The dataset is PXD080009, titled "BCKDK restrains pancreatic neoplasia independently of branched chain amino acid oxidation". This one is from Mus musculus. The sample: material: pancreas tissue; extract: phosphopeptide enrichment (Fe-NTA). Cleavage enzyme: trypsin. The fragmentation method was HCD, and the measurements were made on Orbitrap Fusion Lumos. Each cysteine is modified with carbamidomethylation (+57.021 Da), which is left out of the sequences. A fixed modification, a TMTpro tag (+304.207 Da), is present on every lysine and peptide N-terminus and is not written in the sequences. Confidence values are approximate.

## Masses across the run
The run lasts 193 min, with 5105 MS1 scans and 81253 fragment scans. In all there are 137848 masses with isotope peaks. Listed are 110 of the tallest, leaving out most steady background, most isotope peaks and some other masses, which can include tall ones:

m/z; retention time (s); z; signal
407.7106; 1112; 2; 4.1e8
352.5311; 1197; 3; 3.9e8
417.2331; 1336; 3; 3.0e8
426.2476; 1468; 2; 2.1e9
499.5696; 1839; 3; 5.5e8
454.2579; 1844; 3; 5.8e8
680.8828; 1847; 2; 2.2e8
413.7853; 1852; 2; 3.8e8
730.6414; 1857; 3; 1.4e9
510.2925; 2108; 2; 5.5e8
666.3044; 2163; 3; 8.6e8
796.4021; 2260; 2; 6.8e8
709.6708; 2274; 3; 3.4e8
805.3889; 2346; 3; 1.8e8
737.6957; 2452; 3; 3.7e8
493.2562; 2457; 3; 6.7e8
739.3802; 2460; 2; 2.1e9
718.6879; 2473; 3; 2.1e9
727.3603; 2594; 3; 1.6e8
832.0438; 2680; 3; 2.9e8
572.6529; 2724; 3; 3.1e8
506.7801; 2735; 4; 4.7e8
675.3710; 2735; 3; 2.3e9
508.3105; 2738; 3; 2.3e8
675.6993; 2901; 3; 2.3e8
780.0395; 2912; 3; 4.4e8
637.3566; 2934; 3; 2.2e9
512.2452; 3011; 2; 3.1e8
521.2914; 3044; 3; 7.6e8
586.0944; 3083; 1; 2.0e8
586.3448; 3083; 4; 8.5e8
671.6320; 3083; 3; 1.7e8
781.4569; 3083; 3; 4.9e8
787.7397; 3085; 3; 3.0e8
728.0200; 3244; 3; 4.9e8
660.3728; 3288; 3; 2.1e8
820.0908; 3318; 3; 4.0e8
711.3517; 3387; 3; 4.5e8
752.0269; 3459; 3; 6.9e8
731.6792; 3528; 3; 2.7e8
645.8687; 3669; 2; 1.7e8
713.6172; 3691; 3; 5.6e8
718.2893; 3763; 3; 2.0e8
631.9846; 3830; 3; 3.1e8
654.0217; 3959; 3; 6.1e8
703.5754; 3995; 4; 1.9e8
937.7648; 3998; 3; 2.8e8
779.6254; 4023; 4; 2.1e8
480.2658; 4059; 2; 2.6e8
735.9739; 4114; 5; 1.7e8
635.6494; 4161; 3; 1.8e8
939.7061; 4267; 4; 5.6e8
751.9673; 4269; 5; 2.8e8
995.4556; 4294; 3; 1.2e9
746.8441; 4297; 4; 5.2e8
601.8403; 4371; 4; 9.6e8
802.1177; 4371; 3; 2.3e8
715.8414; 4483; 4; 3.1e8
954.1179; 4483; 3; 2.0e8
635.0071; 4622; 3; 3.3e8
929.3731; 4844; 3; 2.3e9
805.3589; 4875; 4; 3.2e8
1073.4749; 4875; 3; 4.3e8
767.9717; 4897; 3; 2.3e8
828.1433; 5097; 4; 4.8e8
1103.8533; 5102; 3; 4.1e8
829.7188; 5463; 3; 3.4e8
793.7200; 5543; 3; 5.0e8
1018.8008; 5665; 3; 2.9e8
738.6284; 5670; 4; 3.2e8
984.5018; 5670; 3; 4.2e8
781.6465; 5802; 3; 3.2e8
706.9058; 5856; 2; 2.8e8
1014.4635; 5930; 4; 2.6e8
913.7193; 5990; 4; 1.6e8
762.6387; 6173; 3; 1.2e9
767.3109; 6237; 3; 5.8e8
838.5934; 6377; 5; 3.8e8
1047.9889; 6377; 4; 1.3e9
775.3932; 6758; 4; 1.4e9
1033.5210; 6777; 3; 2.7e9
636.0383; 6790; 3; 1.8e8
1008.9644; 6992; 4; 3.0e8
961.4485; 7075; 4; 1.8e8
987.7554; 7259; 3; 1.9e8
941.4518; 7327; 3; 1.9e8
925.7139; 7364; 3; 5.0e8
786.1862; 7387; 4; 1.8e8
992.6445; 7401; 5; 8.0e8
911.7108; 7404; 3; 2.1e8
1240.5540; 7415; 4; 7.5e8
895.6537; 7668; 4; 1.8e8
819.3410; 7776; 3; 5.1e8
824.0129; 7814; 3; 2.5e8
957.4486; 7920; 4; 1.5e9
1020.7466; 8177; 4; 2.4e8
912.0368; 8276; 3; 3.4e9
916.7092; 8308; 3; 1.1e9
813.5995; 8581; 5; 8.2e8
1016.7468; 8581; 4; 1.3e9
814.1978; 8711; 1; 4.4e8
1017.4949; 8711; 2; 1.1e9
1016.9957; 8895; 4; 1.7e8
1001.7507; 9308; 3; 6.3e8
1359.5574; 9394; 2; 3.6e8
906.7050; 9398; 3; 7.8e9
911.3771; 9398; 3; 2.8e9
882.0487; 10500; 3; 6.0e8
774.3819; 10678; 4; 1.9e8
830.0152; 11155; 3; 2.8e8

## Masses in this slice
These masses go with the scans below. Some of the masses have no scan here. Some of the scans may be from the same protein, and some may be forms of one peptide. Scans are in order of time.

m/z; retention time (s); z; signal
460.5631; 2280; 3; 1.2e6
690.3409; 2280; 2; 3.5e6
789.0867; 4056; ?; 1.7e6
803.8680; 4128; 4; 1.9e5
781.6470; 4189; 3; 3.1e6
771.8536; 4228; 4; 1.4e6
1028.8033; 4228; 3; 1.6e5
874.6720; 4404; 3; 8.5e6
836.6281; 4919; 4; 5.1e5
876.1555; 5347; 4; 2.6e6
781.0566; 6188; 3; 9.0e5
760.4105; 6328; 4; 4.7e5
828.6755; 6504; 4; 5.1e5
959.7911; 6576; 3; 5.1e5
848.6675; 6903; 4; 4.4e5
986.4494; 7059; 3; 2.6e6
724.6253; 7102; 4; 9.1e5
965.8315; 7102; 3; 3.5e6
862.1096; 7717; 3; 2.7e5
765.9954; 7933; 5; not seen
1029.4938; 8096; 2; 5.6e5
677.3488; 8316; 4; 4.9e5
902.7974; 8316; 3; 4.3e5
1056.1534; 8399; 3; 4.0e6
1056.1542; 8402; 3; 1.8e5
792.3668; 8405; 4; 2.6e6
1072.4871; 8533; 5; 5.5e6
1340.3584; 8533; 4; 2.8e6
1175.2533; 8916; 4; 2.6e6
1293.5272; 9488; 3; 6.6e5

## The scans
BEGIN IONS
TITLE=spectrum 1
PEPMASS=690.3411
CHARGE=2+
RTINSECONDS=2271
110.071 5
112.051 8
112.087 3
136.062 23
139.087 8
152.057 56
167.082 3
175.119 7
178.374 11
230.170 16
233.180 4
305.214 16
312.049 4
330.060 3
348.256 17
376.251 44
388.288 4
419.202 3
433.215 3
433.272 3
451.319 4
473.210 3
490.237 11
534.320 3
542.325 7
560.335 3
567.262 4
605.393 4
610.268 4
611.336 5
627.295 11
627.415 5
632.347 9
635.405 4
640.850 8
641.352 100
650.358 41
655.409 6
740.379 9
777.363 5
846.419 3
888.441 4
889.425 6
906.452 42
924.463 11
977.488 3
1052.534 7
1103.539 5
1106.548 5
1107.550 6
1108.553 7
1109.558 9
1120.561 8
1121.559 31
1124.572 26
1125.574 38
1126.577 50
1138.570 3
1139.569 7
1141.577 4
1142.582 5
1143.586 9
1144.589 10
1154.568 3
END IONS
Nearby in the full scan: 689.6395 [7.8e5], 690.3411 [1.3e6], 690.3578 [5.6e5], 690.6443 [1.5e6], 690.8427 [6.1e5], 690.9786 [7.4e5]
Match: APS[+79.9663]IHGGSGGR
Certainty: 99%
Other contenders: n/a
Identified fragments:
175.119: y1
433.215: y5
490.237: y6
627.295: y7
740.379: y8
376.251: b1
473.210: y6-NH3
610.268: y7-NH3
906.452: y10-H3PO4
542.325: b3-H3PO4
655.409: b4-H3PO4
348.256: a1
641.352: parent-H3PO4 2+
110.071: Imm-H
112.087: Imm-R-NH3
305.214: whole tag

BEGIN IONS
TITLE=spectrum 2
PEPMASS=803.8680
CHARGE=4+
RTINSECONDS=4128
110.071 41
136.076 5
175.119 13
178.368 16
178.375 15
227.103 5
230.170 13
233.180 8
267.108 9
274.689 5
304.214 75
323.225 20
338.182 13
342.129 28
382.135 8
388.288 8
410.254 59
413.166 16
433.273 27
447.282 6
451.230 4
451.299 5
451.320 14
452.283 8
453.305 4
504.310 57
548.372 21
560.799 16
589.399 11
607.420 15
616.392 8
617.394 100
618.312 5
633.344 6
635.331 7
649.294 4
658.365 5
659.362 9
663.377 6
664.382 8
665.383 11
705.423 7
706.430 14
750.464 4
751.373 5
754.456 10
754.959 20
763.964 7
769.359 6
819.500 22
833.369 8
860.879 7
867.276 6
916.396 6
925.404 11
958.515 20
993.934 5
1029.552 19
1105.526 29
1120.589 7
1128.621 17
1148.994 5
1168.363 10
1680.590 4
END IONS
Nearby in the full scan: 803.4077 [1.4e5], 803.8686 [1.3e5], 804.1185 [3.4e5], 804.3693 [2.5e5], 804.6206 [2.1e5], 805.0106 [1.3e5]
Match: QAIPEDAVHEDS[+79.9663]GDEDGEDPDKR
Certainty: 99%
Other contenders: n/a
Identified fragments:
175.119: y1
607.420: y2
304.214: y2 2+
819.500: y4
410.254: y4 2+
1120.589: y7
560.799: y7 2+
618.312: y8 2+
433.273: b1
504.310: b2
617.394: b3
958.515: b6
1029.552: b7
1128.621: b8
633.344: b9 2+
705.423: y3-NH3
860.879: y13-H3PO4 2+
925.404: y14-H3PO4 2+
993.934: y15-H3PO4 2+
916.396: b14-NH3 2+
589.399: a3
227.103: PE internal
267.108: HE internal
342.129: PED internal
382.135: HED internal
413.166: PEDA internal
649.294: PEDAVH internal
110.071: Imm-H

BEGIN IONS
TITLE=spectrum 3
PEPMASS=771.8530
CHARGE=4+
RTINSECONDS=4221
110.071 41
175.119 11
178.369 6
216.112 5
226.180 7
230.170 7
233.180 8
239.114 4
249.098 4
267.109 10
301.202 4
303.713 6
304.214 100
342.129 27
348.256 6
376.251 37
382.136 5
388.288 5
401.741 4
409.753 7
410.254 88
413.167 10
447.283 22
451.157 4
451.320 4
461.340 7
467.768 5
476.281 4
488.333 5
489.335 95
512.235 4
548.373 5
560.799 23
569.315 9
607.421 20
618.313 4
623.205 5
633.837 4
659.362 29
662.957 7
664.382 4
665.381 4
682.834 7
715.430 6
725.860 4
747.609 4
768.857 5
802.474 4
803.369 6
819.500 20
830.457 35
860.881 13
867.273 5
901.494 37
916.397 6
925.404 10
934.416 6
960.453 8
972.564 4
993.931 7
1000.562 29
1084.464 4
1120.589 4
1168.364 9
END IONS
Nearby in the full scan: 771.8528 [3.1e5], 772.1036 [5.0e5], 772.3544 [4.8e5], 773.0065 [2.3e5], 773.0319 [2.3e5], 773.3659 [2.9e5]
Relative to scan 2, this peptide measures about 128.06 Da lighter. Recurring here: scan 2's y1, y2, y2 2+, y4, y4 2+, y7, y7 2+ and y8 2+. Shifted by that mass: scan 2's b2 to 376.251 (b1 here), b3 to 489.335 (b2 here), b6 to 830.457 (b5 here), b7 to 901.494 (b6 here), b8 to 1000.562 (b7 here).
Match: AIPEDAVHEDS[+79.9663]GDEDGEDPDKR
Certainty: 99%
Other contenders: n/a
Identified fragments:
175.119: y1
607.421: y2
304.214: y2 2+
819.500: y4
410.254: y4 2+
467.768: y5 2+
1120.589: y7
560.799: y7 2+
618.313: y8 2+
682.834: y9 2+
768.857: y11 2+
376.251: b1
489.335: b2
715.430: b4
830.457: b5
901.494: b6
1000.562: b7
569.315: b8 2+
633.837: b9 2+
802.474: y4-NH3
401.741: y4-NH3 2+
993.931: y15-H3PO4 2+
725.860: b11-H3PO4 2+
1084.464: b18-H3PO4 2+
348.256: a1
461.340: a2
972.564: a7
239.114: HE-CO internal
249.098: HE-H2O internal
267.109: HE internal
342.129: PED internal
382.136: HED internal
413.167: PEDA internal
512.235: PEDAV internal
110.071: Imm-H

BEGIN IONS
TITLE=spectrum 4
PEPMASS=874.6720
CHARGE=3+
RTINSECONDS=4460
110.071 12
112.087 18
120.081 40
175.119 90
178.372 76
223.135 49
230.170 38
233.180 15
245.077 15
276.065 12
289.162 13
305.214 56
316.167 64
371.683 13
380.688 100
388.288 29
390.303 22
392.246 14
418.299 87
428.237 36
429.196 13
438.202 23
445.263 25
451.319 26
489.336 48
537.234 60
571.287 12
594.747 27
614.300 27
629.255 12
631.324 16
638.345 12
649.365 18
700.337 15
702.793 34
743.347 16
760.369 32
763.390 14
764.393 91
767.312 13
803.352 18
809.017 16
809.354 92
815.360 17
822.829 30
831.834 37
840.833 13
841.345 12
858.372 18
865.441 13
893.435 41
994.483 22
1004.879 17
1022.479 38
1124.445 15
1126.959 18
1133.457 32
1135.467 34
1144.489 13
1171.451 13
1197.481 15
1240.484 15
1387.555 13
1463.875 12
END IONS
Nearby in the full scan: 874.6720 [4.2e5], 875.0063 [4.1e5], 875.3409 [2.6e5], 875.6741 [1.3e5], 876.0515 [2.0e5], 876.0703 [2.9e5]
Match: IACDEEFS[+79.9663]DS[+79.9663]EDEGEGGRR
Certainty: 99%
Other contenders: n/a
Identified fragments:
175.119: y1
445.263: y4
223.135: y4 2+
631.324: y6
316.167: y6 2+
760.369: y7
380.688: y7 2+
438.202: y8 2+
418.299: b1
489.336: b2
649.365: b3
764.393: b4
893.435: b5
1022.479: b6
428.237: y4-NH3
614.300: y6-NH3
743.347: y7-NH3
371.683: y7-H2O 2+
858.372: y8-NH3
429.196: y8-H2O 2+
537.234: y10-H3PO4 2+
594.747: y11-H3PO4 2+
390.303: a1
865.441: a5
994.483: a6
245.077: DE internal
276.065: CD internal
112.087: Imm-R-NH3
120.081: Imm-F
305.214: whole tag

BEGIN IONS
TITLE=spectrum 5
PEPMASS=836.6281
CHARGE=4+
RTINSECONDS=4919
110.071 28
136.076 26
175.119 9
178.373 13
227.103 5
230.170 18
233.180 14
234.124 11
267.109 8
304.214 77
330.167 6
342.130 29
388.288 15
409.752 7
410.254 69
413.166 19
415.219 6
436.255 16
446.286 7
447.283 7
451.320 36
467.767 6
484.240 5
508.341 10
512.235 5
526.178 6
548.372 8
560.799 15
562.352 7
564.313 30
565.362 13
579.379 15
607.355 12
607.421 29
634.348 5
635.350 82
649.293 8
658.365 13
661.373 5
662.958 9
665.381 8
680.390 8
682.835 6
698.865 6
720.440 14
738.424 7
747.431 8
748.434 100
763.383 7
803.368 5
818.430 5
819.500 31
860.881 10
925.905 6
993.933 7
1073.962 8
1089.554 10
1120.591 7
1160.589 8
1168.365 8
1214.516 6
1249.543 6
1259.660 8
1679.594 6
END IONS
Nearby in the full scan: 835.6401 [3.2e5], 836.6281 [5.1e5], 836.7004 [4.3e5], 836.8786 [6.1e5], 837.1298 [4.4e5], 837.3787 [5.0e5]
Against scan 2, this peptide measures about 131.04 Da heavier. Recurring here: that scan's y1, y2, y2 2+, y4, y4 2+, y7 and y7 2+. Shifted by that mass: that scan's b1 to 564.313 (b2 here), b2 to 635.350 (b3 here), b3 to 748.434 (b4 here), b6 to 1089.554 (b7 here), b7 to 1160.589 (b8 here).
Match: MQAIPEDAVHEDS[+79.9663]GDEDGEDPDKR
Certainty: 99%
Other contenders: n/a
Identified fragments:
175.119: y1
607.421: y2
304.214: y2 2+
819.500: y4
410.254: y4 2+
467.767: y5 2+
1120.591: y7
560.799: y7 2+
682.835: y9 2+
436.255: b1
564.313: b2
635.350: b3
748.434: b4
1089.554: b7
1160.589: b8
1259.660: b9
698.865: b10 2+
763.383: b11 2+
803.368: y12-H3PO4 2+
860.881: y13-H3PO4 2+
993.933: y15-H3PO4 2+
1249.543: y20-H3PO4 2+
607.355: a3
720.440: a4
227.103: PE internal
267.109: HE internal
342.130: PED internal
413.166: PEDA internal
512.235: PEDAV internal
649.293: PEDAVH internal
110.071: Imm-H

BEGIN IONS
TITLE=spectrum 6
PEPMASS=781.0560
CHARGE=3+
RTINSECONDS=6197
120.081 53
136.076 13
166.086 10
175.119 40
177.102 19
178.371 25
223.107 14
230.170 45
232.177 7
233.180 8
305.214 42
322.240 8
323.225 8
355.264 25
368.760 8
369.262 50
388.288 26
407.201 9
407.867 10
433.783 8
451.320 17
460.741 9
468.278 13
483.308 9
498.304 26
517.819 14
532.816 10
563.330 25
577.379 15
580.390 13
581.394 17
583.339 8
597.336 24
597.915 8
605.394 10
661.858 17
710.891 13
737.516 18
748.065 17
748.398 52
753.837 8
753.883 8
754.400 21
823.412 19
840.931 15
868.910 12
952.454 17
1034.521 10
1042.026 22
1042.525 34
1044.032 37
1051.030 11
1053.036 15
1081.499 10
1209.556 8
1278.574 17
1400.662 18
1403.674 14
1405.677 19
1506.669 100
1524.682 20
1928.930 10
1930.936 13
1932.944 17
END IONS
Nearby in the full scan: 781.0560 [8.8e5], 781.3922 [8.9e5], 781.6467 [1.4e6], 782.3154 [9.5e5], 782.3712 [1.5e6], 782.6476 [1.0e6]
Match: KPMS[+79.9663]QEEMEFIQR
Certainty: 99%
Other contenders: n/a
Identified fragments:
175.119: y1
563.330: y4
823.412: y6
952.454: y7
1081.499: y8
1209.556: y9
737.516: b1
369.262: b1 2+
483.308: b3 2+
1278.574: y10-H3PO4
1506.669: y12-H3PO4
753.837: y12-H3PO4 2+
517.819: b4-H3PO4 2+
710.891: b7-H3PO4 2+
840.931: b9-H3PO4 2+
748.398: parent-H3PO4 3+
120.081: Imm-F
305.214: whole tag

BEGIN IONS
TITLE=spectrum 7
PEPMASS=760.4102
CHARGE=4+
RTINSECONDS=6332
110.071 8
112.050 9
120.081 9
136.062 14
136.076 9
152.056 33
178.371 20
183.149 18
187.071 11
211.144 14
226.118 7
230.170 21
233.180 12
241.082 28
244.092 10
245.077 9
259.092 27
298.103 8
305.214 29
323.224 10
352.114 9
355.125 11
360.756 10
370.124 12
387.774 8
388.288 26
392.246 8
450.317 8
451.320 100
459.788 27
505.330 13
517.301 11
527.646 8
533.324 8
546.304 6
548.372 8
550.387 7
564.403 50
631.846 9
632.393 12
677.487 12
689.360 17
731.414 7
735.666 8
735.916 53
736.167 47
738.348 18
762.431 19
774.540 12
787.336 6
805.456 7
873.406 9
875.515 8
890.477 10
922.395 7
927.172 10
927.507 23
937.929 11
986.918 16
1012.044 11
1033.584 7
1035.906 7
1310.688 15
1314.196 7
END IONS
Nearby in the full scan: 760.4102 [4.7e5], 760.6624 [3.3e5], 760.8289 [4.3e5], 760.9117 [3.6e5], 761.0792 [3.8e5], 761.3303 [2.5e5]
Match: SIQEIQELDKDDES[+79.9663]LRK
Certainty: 98%
Other contenders: n/a
Identified fragments:
451.320: y1
360.756: y3 2+
392.246: b1
505.330: b2
762.431: b4
875.515: b5
1012.044: b12 2+
459.788: y5-H3PO4 2+
517.301: y6-H3PO4 2+
735.916: parent-H3PO4 4+
305.214: whole tag
736.167: parent-H3PO4 4+ isotope

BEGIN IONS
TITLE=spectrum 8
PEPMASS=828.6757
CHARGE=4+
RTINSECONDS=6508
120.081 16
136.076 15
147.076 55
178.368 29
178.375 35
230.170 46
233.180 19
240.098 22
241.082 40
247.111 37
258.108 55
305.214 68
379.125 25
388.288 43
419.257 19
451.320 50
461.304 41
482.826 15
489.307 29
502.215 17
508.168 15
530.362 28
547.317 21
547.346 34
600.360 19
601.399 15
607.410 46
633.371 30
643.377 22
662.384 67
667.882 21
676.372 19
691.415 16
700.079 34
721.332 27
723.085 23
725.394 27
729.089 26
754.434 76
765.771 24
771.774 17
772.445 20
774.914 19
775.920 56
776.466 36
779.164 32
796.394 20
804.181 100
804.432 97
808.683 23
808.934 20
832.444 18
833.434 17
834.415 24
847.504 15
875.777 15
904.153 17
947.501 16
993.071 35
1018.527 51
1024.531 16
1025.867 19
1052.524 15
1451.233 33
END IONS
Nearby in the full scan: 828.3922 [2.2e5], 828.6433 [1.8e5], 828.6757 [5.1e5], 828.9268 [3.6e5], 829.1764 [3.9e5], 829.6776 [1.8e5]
Match: NKLEGDS[+79.9663]DVDSELEDRVDGVK
Certainty: 99%
Other contenders: n/a
Identified fragments:
451.320: y1
607.410: y3
489.307: y6 2+
667.882: y9 2+
775.920: y11 2+
833.434: y12 2+
721.332: y16 3+
419.257: b1
482.826: b3 2+
547.346: b4 2+
633.371: b6 2+
725.394: b8-H3PO4 2+
832.444: b10-H3PO4 2+
804.181: parent-H3PO4 4+
305.214: whole tag
804.432: parent-H3PO4 4+ isotope

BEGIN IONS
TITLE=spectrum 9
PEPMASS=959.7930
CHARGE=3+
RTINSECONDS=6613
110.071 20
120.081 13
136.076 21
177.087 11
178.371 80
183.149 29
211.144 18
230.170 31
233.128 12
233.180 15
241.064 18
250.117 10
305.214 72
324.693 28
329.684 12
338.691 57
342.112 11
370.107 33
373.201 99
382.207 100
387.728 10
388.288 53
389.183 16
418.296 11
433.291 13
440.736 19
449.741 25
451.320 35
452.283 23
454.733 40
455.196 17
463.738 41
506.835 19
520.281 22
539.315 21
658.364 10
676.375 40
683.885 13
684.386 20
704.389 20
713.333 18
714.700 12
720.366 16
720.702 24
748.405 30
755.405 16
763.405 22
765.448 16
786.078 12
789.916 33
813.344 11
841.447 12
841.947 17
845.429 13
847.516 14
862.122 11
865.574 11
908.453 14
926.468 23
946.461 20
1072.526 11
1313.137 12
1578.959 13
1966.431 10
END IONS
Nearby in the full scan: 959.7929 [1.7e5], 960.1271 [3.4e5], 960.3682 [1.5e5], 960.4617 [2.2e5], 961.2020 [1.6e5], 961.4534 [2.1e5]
Match: FSHSYLS[+79.9663]DSDTEAKLTETSA
Certainty: 50%
Other contenders: FSHSYLSDS[+79.9663]DTEAKLTETSA (35%)
Identified fragments (best match):
177.087: y2
452.283: b1
539.315: b2
676.375: b3
338.691: b3 2+
763.405: b4
382.207: b4 2+
926.468: b5
463.738: b5 2+
520.281: b6 2+
658.364: b3-H2O
329.684: b3-H2O 2+
373.201: b4-H2O 2+
908.453: b5-H2O
454.733: b5-H2O 2+
713.333: b10-H3PO4 2+
110.071: Imm-H
120.081: Imm-F
136.076: Imm-Y
305.214: whole tag

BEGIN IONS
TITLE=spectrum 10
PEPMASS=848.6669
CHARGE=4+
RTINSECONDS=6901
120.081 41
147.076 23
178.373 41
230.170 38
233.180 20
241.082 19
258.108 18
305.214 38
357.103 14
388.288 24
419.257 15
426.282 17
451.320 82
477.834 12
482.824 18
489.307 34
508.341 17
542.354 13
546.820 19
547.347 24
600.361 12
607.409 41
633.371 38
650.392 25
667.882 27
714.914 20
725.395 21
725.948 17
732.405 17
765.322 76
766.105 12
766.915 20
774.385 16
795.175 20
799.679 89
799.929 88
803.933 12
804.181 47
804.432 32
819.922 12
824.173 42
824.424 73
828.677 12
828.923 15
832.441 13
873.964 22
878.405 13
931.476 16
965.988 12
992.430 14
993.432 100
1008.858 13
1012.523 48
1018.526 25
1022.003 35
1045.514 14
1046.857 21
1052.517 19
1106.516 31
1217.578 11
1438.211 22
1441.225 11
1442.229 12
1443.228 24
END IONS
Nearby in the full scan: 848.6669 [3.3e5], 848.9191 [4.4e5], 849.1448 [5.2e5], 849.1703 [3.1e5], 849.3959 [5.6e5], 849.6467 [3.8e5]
Relative to scan 8, the neutral mass is about 79.96 Da heavier. Shared peaks include scan 8's b1, b3 2+, b4 2+, b6 2+, y1, y3, y6 2+ and y9 2+.
Match: NKLEGDS[+79.9663]DVDS[+79.9663]ELEDRVDGVK
Certainty: 99%
Other contenders: n/a
Identified fragments:
451.320: y1
607.409: y3
489.307: y6 2+
546.820: y7 2+
667.882: y9 2+
732.405: y10 2+
419.257: b1
426.282: b2 2+
482.824: b3 2+
547.347: b4 2+
633.371: b6 2+
774.385: b8 2+
766.915: y11-H3PO4 2+
824.424: y12-H3PO4 2+
873.964: y13-H3PO4 2+
931.476: y14-H3PO4 2+
1438.211: y20-H3PO4 2+
725.395: b8-H3PO4 2+
832.441: b10-H3PO4 2+
824.173: parent-H3PO4 4+
305.214: whole tag

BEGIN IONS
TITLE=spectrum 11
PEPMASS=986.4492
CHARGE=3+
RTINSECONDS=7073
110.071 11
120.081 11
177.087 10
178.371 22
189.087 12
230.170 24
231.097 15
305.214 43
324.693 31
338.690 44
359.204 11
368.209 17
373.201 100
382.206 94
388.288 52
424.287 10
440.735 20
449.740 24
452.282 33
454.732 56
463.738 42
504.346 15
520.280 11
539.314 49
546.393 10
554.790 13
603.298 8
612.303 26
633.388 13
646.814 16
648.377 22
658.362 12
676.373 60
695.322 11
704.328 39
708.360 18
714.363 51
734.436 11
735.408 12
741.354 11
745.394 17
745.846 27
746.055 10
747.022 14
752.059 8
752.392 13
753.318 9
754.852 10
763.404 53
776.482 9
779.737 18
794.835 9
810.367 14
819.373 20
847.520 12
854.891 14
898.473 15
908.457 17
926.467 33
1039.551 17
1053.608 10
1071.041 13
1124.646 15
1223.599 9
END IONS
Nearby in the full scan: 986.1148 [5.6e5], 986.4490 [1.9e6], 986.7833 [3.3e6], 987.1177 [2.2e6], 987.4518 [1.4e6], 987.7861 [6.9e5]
Match: FSHSYLS[+79.9663]DS[+79.9663]DTEAKLTETSA
Certainty: 90%
Other contenders: FSHSYLS[+79.9663]DSDT[+79.9663]EAKLTETSA (10%)
Identified fragments (best match):
177.087: y2
1053.608: y7
1124.646: y8
452.282: b1
539.314: b2
676.373: b3
338.690: b3 2+
763.404: b4
382.206: b4 2+
926.467: b5
463.738: b5 2+
1039.551: b6
520.280: b6 2+
603.298: y6-H2O
810.367: y12-NH3 2+
658.362: b3-H2O
745.394: b4-H2O
373.201: b4-H2O 2+
908.457: b5-H2O
454.732: b5-H2O 2+
554.790: b7-H3PO4 2+
1223.599: b8-H3PO4
612.303: b8-H3PO4 2+
753.318: b10-H3PO4 2+
424.287: a1
648.377: a3
735.408: a4
898.473: a5
189.087: TS internal
231.097: TE internal
504.346: AK internal
546.393: KL internal
633.388: EAK internal
734.436: TEAK internal
776.482: KLTE internal
110.071: Imm-H
120.081: Imm-F
305.214: whole tag

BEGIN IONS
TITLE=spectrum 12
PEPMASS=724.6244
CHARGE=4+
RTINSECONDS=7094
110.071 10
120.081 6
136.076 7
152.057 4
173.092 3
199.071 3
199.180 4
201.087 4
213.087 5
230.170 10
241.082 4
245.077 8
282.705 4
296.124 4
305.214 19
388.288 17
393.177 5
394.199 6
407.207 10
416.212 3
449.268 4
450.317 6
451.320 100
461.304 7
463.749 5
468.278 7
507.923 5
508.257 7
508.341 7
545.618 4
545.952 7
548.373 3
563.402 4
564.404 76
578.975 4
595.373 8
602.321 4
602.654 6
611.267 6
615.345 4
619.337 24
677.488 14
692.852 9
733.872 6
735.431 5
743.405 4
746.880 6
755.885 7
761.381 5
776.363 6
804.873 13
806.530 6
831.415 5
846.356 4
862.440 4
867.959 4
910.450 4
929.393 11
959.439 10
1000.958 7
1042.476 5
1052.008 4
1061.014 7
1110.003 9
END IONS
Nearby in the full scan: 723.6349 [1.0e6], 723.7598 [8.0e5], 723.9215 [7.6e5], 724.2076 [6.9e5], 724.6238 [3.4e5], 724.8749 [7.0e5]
Match: GSTS[+79.9663]PDLLMHQGPPDTAEIIK
Certainty: 85%
Other contenders: GST[+79.9663]SPDLLMHQGPPDTAEIIK (15%)
Identified fragments (best match):
451.320: y1
564.404: y2
282.705: y2 2+
677.488: y3
806.530: y4
449.268: b2
929.393: b6
1042.476: b7
776.363: b11 2+
804.873: b12 2+
959.439: b15 2+
1110.003: b18 2+
619.337: b4-H3PO4
831.415: b6-H3PO4
755.885: b12-H3PO4 2+
910.450: b15-H3PO4 2+
1000.958: b16-H2O 2+
1061.014: b18-H3PO4 2+
173.092: TA internal
201.087: AE internal
213.087: PD internal
611.267: PPDTAE internal
110.071: Imm-H
305.214: whole tag

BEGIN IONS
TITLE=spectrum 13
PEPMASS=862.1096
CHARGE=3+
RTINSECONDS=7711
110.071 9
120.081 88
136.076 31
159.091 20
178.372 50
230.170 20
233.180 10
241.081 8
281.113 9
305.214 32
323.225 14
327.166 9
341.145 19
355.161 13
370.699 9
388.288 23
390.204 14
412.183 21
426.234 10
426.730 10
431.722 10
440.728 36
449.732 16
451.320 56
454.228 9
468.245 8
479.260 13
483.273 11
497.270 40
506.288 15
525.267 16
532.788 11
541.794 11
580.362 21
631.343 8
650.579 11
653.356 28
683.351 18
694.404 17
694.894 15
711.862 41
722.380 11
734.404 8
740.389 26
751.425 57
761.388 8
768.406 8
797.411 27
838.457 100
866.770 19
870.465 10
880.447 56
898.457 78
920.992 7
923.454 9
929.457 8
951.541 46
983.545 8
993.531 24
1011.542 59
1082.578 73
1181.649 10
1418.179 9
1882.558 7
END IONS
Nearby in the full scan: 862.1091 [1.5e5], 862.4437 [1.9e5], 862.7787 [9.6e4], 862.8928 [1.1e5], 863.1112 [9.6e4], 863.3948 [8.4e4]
Match: GGSFSGTLAVS[+79.9663]DGLLSGNEK
Certainty: 99%
Other contenders: n/a
Identified fragments:
451.320: y1
580.362: y2
694.404: y3
751.425: y4
838.457: y5
951.541: y6
506.288: b3
653.356: b4
740.389: b5
797.411: b6
898.457: b7
1011.542: b8
1082.578: b9
1181.649: b10
734.404: y4-NH3
722.380: b5-H2O
880.447: b7-H2O
993.531: b8-H2O
870.465: a7
983.545: a8
120.081: Imm-F
305.214: whole tag

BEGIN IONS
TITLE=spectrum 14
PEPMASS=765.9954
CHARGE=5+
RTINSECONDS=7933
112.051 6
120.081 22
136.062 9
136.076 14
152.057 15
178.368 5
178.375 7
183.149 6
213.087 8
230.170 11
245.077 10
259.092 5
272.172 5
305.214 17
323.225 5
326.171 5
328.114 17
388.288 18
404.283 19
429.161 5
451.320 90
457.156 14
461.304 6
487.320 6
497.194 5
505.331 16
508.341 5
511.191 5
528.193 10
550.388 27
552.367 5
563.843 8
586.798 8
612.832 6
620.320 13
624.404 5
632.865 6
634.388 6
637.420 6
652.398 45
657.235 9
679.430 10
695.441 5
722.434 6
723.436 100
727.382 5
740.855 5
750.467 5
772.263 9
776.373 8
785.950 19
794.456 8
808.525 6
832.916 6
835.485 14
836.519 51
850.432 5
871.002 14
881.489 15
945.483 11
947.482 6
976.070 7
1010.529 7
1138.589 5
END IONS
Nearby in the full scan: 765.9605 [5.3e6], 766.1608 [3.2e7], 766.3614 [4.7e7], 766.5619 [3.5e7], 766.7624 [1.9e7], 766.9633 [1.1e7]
Match: VTFALPDDEAEDTS[+79.9663]PLAVKQESDEVK
Certainty: 90%
Other contenders: VTFALPDDEAEDT[+79.9663]SPLAVKQESDEVK (10%)
Identified fragments (best match):
451.320: y1
550.388: y2
679.430: y3
794.456: y4
881.489: y5
1010.529: y6
1138.589: y7
785.950: y8 2+
835.485: y9 2+
871.002: y10 2+
976.070: y12 2+
404.283: b1
505.331: b2
652.398: b3
723.436: b4
836.519: b5
487.320: b2-H2O
634.388: b3-H2O
624.404: a3
695.441: a4
808.525: a5
213.087: PD internal
245.077: DE internal
326.171: LPD internal
328.114: PDD internal
457.156: PDDE internal
528.193: PDDEA internal
657.235: PDDEAE internal
120.081: Imm-F
305.214: whole tag

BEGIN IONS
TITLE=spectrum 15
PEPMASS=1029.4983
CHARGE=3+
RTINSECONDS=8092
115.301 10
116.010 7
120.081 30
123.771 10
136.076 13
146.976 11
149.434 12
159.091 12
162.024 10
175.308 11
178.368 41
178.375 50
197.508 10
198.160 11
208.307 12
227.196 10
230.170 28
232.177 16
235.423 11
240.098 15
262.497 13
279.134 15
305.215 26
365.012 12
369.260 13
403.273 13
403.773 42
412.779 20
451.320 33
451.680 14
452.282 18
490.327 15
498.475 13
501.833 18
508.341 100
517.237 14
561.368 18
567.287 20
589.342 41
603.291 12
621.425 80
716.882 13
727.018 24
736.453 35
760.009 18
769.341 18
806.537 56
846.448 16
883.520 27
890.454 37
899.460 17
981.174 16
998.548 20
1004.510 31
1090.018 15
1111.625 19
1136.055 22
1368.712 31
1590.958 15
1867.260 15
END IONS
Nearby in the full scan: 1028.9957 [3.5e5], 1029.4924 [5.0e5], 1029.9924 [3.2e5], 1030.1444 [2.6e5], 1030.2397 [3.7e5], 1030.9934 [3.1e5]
Match: KS[+79.9663]PVFS[+79.9663]DEDSDLDFDIGK
Certainty: 60%
Other contenders: KS[+79.9663]PVFSDEDS[+79.9663]DLDFDIGK (40%)
Identified fragments (best match):
451.320: y1
508.341: y2
621.425: y3
736.453: y4
883.520: y5
998.548: y6
1111.625: y7
369.260: b1 2+
490.327: y2-H2O
806.537: b2-H3PO4
403.773: b2-H3PO4 2+
501.833: b4-H3PO4 2+
120.081: Imm-F
305.215: whole tag

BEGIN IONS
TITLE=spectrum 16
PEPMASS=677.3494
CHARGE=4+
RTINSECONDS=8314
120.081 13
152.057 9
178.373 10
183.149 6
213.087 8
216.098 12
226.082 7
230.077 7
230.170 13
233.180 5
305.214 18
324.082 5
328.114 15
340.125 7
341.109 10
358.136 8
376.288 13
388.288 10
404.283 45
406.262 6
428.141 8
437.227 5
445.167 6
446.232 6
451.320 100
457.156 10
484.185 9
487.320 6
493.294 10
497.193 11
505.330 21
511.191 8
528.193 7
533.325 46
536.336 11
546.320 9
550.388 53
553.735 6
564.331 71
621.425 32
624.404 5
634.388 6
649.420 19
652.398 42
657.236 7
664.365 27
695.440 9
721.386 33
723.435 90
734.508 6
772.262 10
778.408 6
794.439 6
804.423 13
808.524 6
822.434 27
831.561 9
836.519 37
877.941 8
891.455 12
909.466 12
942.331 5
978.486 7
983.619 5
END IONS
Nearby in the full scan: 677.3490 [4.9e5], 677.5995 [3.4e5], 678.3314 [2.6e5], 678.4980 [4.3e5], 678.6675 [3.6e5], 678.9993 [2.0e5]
Compared with scan 14, the neutral mass is about 1119.57 Da lighter. Recurring here: that scan's b1, b2, b3, b4, b5, y1 and y2.
Match: VTFALPDDEAEDTS[+79.9663]PLAVK
Certainty: 85%
Other contenders: VTFALPDDEAEDT[+79.9663]SPLAVK (15%)
Identified fragments (best match):
451.320: y1
550.388: y2
621.425: y3
734.508: y4
831.561: y5
404.283: b1
505.330: b2
652.398: b3
723.435: b4
836.519: b5
487.320: b2-H2O
634.388: b3-H2O
376.288: a1
624.404: a3
695.440: a4
808.524: a5
213.087: PD internal
328.114: PDD internal
457.156: PDDE internal
528.193: PDDEA internal
657.236: PDDEAE internal
120.081: Imm-F
305.214: whole tag

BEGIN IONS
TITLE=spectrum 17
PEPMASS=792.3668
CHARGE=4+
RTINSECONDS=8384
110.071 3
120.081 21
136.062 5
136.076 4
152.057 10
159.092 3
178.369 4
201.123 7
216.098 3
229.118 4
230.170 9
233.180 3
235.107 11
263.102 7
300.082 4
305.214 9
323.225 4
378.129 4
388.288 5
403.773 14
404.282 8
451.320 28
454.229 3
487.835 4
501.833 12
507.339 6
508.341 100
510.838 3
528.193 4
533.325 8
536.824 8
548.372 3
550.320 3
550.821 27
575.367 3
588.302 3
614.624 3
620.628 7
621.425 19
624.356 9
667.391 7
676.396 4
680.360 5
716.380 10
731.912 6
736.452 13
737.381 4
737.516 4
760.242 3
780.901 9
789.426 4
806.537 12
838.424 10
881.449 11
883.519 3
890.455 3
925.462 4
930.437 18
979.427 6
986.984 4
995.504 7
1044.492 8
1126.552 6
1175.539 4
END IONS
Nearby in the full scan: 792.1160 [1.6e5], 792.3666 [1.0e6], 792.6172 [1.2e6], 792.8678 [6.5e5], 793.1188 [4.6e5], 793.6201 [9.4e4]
Match: KS[+79.9663]PVFS[+79.9663]DEDS[+79.9663]DLDFDIGK
Certainty: 99%
Other contenders: n/a
Identified fragments:
451.320: y1
508.341: y2
621.425: y3
736.452: y4
883.519: y5
737.516: b1
550.821: b4 2+
624.356: b5 2+
806.537: b2-H3PO4
403.773: b2-H3PO4 2+
501.833: b4-H3PO4 2+
575.367: b5-H3PO4 2+
716.380: b7-H3PO4 2+
780.901: b8-H3PO4 2+
979.427: b11-H3PO4 2+
201.123: DL-CO internal
229.118: DL internal
235.107: DF-CO internal
263.102: DF internal
378.129: DFD internal
120.081: Imm-F
305.214: whole tag

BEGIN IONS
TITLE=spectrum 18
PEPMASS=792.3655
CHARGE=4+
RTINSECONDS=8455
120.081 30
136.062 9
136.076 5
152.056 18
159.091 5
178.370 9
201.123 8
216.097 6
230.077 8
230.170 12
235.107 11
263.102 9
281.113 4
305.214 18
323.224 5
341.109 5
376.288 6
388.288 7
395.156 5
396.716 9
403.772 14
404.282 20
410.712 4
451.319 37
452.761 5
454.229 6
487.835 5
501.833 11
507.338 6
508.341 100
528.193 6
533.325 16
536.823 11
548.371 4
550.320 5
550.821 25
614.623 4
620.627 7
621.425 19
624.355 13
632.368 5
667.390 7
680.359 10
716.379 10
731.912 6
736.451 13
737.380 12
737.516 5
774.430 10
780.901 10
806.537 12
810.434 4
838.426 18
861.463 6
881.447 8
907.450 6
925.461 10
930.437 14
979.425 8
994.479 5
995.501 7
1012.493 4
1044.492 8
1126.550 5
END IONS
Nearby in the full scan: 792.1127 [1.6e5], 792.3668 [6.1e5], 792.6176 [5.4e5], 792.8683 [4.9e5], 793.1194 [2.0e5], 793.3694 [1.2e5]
Same precursor as scan 17. Recurring here: scan 17's b1, b4 2+, b5 2+, y1, y2, y3 and y4.
Match: KS[+79.9663]PVFS[+79.9663]DEDS[+79.9663]DLDFDIGK
Certainty: 99%
Other contenders: n/a
Identified fragments:
451.319: y1
508.341: y2
621.425: y3
736.451: y4
737.516: b1
452.761: b2 2+
550.821: b4 2+
624.355: b5 2+
806.537: b2-H3PO4
403.772: b2-H3PO4 2+
501.833: b4-H3PO4 2+
716.379: b7-H3PO4 2+
780.901: b8-H3PO4 2+
979.425: b11-H3PO4 2+
235.107: DF-CO internal
263.102: DF internal
120.081: Imm-F
305.214: whole tag

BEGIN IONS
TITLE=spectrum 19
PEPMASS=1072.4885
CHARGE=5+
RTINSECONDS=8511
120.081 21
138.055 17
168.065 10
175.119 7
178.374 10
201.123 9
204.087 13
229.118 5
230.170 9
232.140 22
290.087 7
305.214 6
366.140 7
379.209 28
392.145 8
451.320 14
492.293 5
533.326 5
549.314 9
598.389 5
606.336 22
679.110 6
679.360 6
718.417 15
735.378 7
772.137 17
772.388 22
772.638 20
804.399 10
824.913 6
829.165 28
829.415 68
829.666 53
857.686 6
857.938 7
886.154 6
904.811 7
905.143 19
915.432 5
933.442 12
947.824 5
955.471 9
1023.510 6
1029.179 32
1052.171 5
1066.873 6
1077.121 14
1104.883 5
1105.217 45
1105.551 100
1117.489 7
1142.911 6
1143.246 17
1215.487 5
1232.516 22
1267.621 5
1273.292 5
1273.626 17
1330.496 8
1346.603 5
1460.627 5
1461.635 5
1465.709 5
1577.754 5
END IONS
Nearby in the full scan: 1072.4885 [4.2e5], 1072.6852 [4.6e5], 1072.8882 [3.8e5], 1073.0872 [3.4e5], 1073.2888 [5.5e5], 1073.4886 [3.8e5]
Match: VEKEEEKRPDGEEEDEEDIDLFEDIDS[+79.9663]DES[+79.9663]EGGLFGR
Certainty: 99%
Other contenders: n/a
Identified fragments:
175.119: y1
232.140: y2
379.209: y3
492.293: y4
549.314: y5
606.336: y6
735.378: y7
533.326: b2
1077.121: b10 2+
718.417: b10 3+
904.811: b15 3+
947.824: b16 3+
1029.179: b18 3+
1066.873: b19 3+
1105.217: b20 3+
1142.911: b21 3+
1273.292: b24 3+
804.399: y8-H3PO4
933.442: y9-H3PO4
1330.496: y12-H3PO4
392.145: FED internal
120.081: Imm-F
305.214: whole tag
905.143: b15 3+ isotope
1105.551: b20 3+ isotope
1143.246: b21 3+ isotope
1273.626: b24 3+ isotope

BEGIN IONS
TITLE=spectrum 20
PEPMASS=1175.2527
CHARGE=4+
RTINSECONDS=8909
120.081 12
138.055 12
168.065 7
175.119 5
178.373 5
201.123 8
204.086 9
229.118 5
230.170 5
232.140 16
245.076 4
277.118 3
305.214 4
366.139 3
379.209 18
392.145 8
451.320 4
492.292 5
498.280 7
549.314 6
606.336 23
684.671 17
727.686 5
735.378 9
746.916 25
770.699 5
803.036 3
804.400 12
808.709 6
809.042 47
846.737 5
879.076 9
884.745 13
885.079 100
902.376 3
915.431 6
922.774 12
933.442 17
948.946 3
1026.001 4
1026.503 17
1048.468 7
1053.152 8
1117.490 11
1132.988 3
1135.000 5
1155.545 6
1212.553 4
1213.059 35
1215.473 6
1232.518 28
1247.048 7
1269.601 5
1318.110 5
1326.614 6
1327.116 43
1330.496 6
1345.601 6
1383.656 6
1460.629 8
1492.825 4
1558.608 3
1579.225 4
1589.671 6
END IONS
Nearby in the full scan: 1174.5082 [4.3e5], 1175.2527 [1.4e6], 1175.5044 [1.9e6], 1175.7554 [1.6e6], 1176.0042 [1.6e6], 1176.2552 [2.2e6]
Relative to scan 19, the neutral mass is about 660.42 Da lighter. Recurring here: that scan's y1, y2, y3, y4, y5, y6 and y7. Shifted by that mass, divided by the ion's charge: scan 19's b10 2+ to 746.916 (b7 2+ here), b10 3+ to 498.280 (b7 3+ here), b15 3+ to 684.671 (b12 3+ here), b16 3+ to 727.686 (b13 3+ here), b18 3+ to 809.042 (b15 3+ here).
Match: EEEKRPDGEEEDEEDIDLFEDIDS[+79.9663]DES[+79.9663]EGGLFGR
Certainty: 99%
Other contenders: n/a
Identified fragments:
175.119: y1
232.140: y2
379.209: y3
492.292: y4
549.314: y5
606.336: y6
735.378: y7
902.376: y8
1492.825: b7
746.916: b7 2+
498.280: b7 3+
1026.503: b12 2+
684.671: b12 3+
727.686: b13 3+
1155.545: b14 2+
770.699: b14 3+
1213.059: b15 2+
809.042: b15 3+
1269.601: b16 2+
846.737: b16 3+
1327.116: b17 2+
885.079: b17 3+
1383.656: b18 2+
922.774: b18 3+
1579.225: b21 2+
1053.152: b21 3+
804.400: y8-H3PO4
933.442: y9-H3PO4
1048.468: y10-H3PO4
1215.473: y11-H3PO4
1330.496: y12-H3PO4
1558.608: y14-H3PO4
1318.110: b17-H2O 2+
201.123: DI-CO internal
229.118: DI internal
245.076: ED internal
277.118: FE internal
392.145: FED internal
120.081: Imm-F
305.214: whole tag

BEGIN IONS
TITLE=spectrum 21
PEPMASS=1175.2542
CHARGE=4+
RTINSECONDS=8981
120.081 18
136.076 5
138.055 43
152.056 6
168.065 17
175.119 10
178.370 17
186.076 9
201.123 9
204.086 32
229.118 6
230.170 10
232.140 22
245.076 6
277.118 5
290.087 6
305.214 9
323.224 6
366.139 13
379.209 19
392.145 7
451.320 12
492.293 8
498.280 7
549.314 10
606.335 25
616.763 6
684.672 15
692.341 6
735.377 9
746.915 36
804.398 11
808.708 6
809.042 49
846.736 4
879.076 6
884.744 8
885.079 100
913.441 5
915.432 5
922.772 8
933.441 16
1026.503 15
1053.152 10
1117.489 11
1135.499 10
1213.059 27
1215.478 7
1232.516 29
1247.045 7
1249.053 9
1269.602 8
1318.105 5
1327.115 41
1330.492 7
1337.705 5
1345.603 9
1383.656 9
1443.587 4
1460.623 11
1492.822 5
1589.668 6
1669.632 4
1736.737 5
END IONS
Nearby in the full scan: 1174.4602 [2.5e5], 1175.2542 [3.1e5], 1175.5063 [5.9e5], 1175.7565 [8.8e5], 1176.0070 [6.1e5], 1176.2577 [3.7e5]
Same precursor as scan 20. Recurring here: scan 20's b21 3+, y1, y2, y3, y4, y5, y6 and y7.
Match: EEEKRPDGEEEDEEDIDLFEDIDS[+79.9663]DES[+79.9663]EGGLFGR
Certainty: 99%
Other contenders: n/a
Identified fragments:
175.119: y1
232.140: y2
379.209: y3
492.293: y4
549.314: y5
606.335: y6
735.377: y7
692.341: b3
1492.822: b7
746.915: b7 2+
498.280: b7 3+
1026.503: b12 2+
684.672: b12 3+
1213.059: b15 2+
809.042: b15 3+
1269.602: b16 2+
846.736: b16 3+
1327.115: b17 2+
885.079: b17 3+
1383.656: b18 2+
922.772: b18 3+
1053.152: b21 3+
804.398: y8-H3PO4
933.441: y9-H3PO4
1330.492: y12-H3PO4
1443.587: y13-H3PO4
1318.105: b17-H2O 2+
201.123: DI-CO internal
229.118: DI internal
245.076: ED internal
277.118: FE internal
392.145: FED internal
120.081: Imm-F
305.214: whole tag

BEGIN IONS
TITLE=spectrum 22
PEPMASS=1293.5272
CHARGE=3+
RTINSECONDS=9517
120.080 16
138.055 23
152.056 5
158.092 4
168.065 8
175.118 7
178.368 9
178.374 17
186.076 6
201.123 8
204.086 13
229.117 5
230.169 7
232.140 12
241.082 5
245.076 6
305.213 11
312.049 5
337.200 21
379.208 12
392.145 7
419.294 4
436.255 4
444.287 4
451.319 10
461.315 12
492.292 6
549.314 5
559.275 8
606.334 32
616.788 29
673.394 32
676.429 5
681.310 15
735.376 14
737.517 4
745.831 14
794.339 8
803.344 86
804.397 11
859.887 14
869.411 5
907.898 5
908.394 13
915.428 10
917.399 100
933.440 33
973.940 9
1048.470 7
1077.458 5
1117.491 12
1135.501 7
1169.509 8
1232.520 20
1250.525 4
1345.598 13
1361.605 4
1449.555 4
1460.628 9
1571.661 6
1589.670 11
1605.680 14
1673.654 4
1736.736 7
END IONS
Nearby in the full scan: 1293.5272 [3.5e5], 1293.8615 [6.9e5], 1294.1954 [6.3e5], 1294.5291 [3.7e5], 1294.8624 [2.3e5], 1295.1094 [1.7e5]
Compared with scan 20, this peptide measures about 819.42 Da lighter. Recurring here: scan 20's y1, y2, y3, y4, y5, y6 and y7. Moved by the same mass, divided by the ion's charge: that scan's b7 to 673.394 (b3 here), b7 2+ to 337.200 (b3 2+ here), b12 2+ to 616.788 (b8 2+ here), b14 2+ to 745.831 (b10 2+ here), b15 2+ to 803.344 (b11 2+ here).
Match: RPDGEEEDEEDIDLFEDIDS[+79.9663]DES[+79.9663]EGGLFGR
Certainty: 99%
Other contenders: n/a
Identified fragments:
175.118: y1
232.140: y2
379.208: y3
492.292: y4
549.314: y5
606.334: y6
735.376: y7
461.315: b1
673.394: b3
337.200: b3 2+
559.275: b7 2+
616.788: b8 2+
1361.605: b9
681.310: b9 2+
745.831: b10 2+
1605.680: b11
803.344: b11 2+
859.887: b12 2+
917.399: b13 2+
973.940: b14 2+
1169.509: b17 2+
158.092: y1-NH3
804.397: y8-H3PO4
933.440: y9-H3PO4
1048.470: y10-H3PO4
794.339: b11-H2O 2+
908.394: b13-H2O 2+
201.123: DI-CO internal
229.117: DI internal
245.076: ED internal
392.145: FED internal
120.080: Imm-F
305.213: whole tag

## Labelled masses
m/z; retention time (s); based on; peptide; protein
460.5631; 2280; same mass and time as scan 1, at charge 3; APS[+79.9663]IHGGSGGR; Krt19 (or a close relative)
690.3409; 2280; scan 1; APS[+79.9663]IHGGSGGR; Krt19 (or a close relative)
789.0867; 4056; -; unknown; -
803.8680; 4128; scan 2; QAIPEDAVHEDS[+79.9663]GDEDGEDPDKR; Hdac2
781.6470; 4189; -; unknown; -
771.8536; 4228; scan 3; AIPEDAVHEDS[+79.9663]GDEDGEDPDKR; Hdac2
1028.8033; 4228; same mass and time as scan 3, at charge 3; AIPEDAVHEDS[+79.9663]GDEDGEDPDKR; Hdac2
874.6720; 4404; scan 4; IACDEEFS[+79.9663]DS[+79.9663]EDEGEGGRR; Hdac2
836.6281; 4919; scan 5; MQAIPEDAVHEDS[+79.9663]GDEDGEDPDKR; Hdac2
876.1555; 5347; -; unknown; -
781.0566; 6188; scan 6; KPMS[+79.9663]QEEMEFIQR; Kgd4
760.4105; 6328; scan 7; SIQEIQELDKDDES[+79.9663]LRK; Arhgdia
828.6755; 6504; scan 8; NKLEGDS[+79.9663]DVDSELEDRVDGVK; Myo18a
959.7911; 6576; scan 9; FSHSYLS[+79.9663]DSDTEAKLTETSA (site uncertain); Myo18a
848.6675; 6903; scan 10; NKLEGDS[+79.9663]DVDS[+79.9663]ELEDRVDGVK; Myo18a
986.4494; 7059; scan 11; FSHSYLS[+79.9663]DS[+79.9663]DTEAKLTETSA (site uncertain); Myo18a
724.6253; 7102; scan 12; GSTS[+79.9663]PDLLMHQGPPDTAEIIK (site uncertain); Kgd4
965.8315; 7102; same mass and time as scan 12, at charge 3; GSTS[+79.9663]PDLLMHQGPPDTAEIIK (site uncertain); Kgd4
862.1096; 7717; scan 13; GGSFSGTLAVS[+79.9663]DGLLSGNEK; Krt19 (or a close relative)
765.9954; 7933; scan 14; VTFALPDDEAEDTS[+79.9663]PLAVKQESDEVK (site uncertain); Mphosph10
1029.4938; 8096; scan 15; KS[+79.9663]PVFS[+79.9663]DEDSDLDFDIGK (site uncertain); Mphosph10
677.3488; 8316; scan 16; VTFALPDDEAEDTS[+79.9663]PLAVK (site uncertain); Mphosph10
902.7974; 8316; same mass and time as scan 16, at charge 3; VTFALPDDEAEDTS[+79.9663]PLAVK (site uncertain); Mphosph10
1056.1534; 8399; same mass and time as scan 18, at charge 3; KS[+79.9663]PVFS[+79.9663]DEDS[+79.9663]DLDFDIGK; Mphosph10
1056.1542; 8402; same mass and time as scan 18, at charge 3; KS[+79.9663]PVFS[+79.9663]DEDS[+79.9663]DLDFDIGK; Mphosph10
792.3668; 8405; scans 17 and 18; KS[+79.9663]PVFS[+79.9663]DEDS[+79.9663]DLDFDIGK; Mphosph10
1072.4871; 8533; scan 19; VEKEEEKRPDGEEEDEEDIDLFEDIDS[+79.9663]DES[+79.9663]EGGLFGR; Mphosph10
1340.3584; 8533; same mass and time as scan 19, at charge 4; VEKEEEKRPDGEEEDEEDIDLFEDIDS[+79.9663]DES[+79.9663]EGGLFGR; Mphosph10
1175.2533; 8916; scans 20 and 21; EEEKRPDGEEEDEEDIDLFEDIDS[+79.9663]DES[+79.9663]EGGLFGR; Mphosph10
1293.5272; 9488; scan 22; RPDGEEEDEEDIDLFEDIDS[+79.9663]DES[+79.9663]EGGLFGR; Mphosph10

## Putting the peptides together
- Scans 1 and 13: 2 peptides of Keratin, type I cytoskeletal 19 (Krt19, P19001). These scans cover residues 33-43 and 65-84 of its 403 residues.
- Scans 2, 3, 4 and 5: 4 peptides of Histone deacetylase 2 (Hdac2, P70288). These scans cover residues 382-405 and 415-433 of its 488 residues.
- Scans 6 and 12: 2 peptides of Alpha-ketoglutarate dehydrogenase component 4 (Kgd4, Q9CQX8). These scans cover residues 57-77 and 86-98 of its 102 residues.
- Scans 8, 9, 10 and 11: 2 peptides of Unconventional myosin-XVIIIa (Myo18a, Q9JMH9). These scans cover residues 1960-1980 and 2031-2050 of its 2050 residues.
- Scans 14, 15, 16, 17, 18, 19, 20, 21 and 22: 6 peptides of U3 small nucleolar ribonucleoprotein protein MPP10 (Mphosph10, Q810V0). These scans cover residues 163-180, 218-254 and 333-358 of its 681 residues.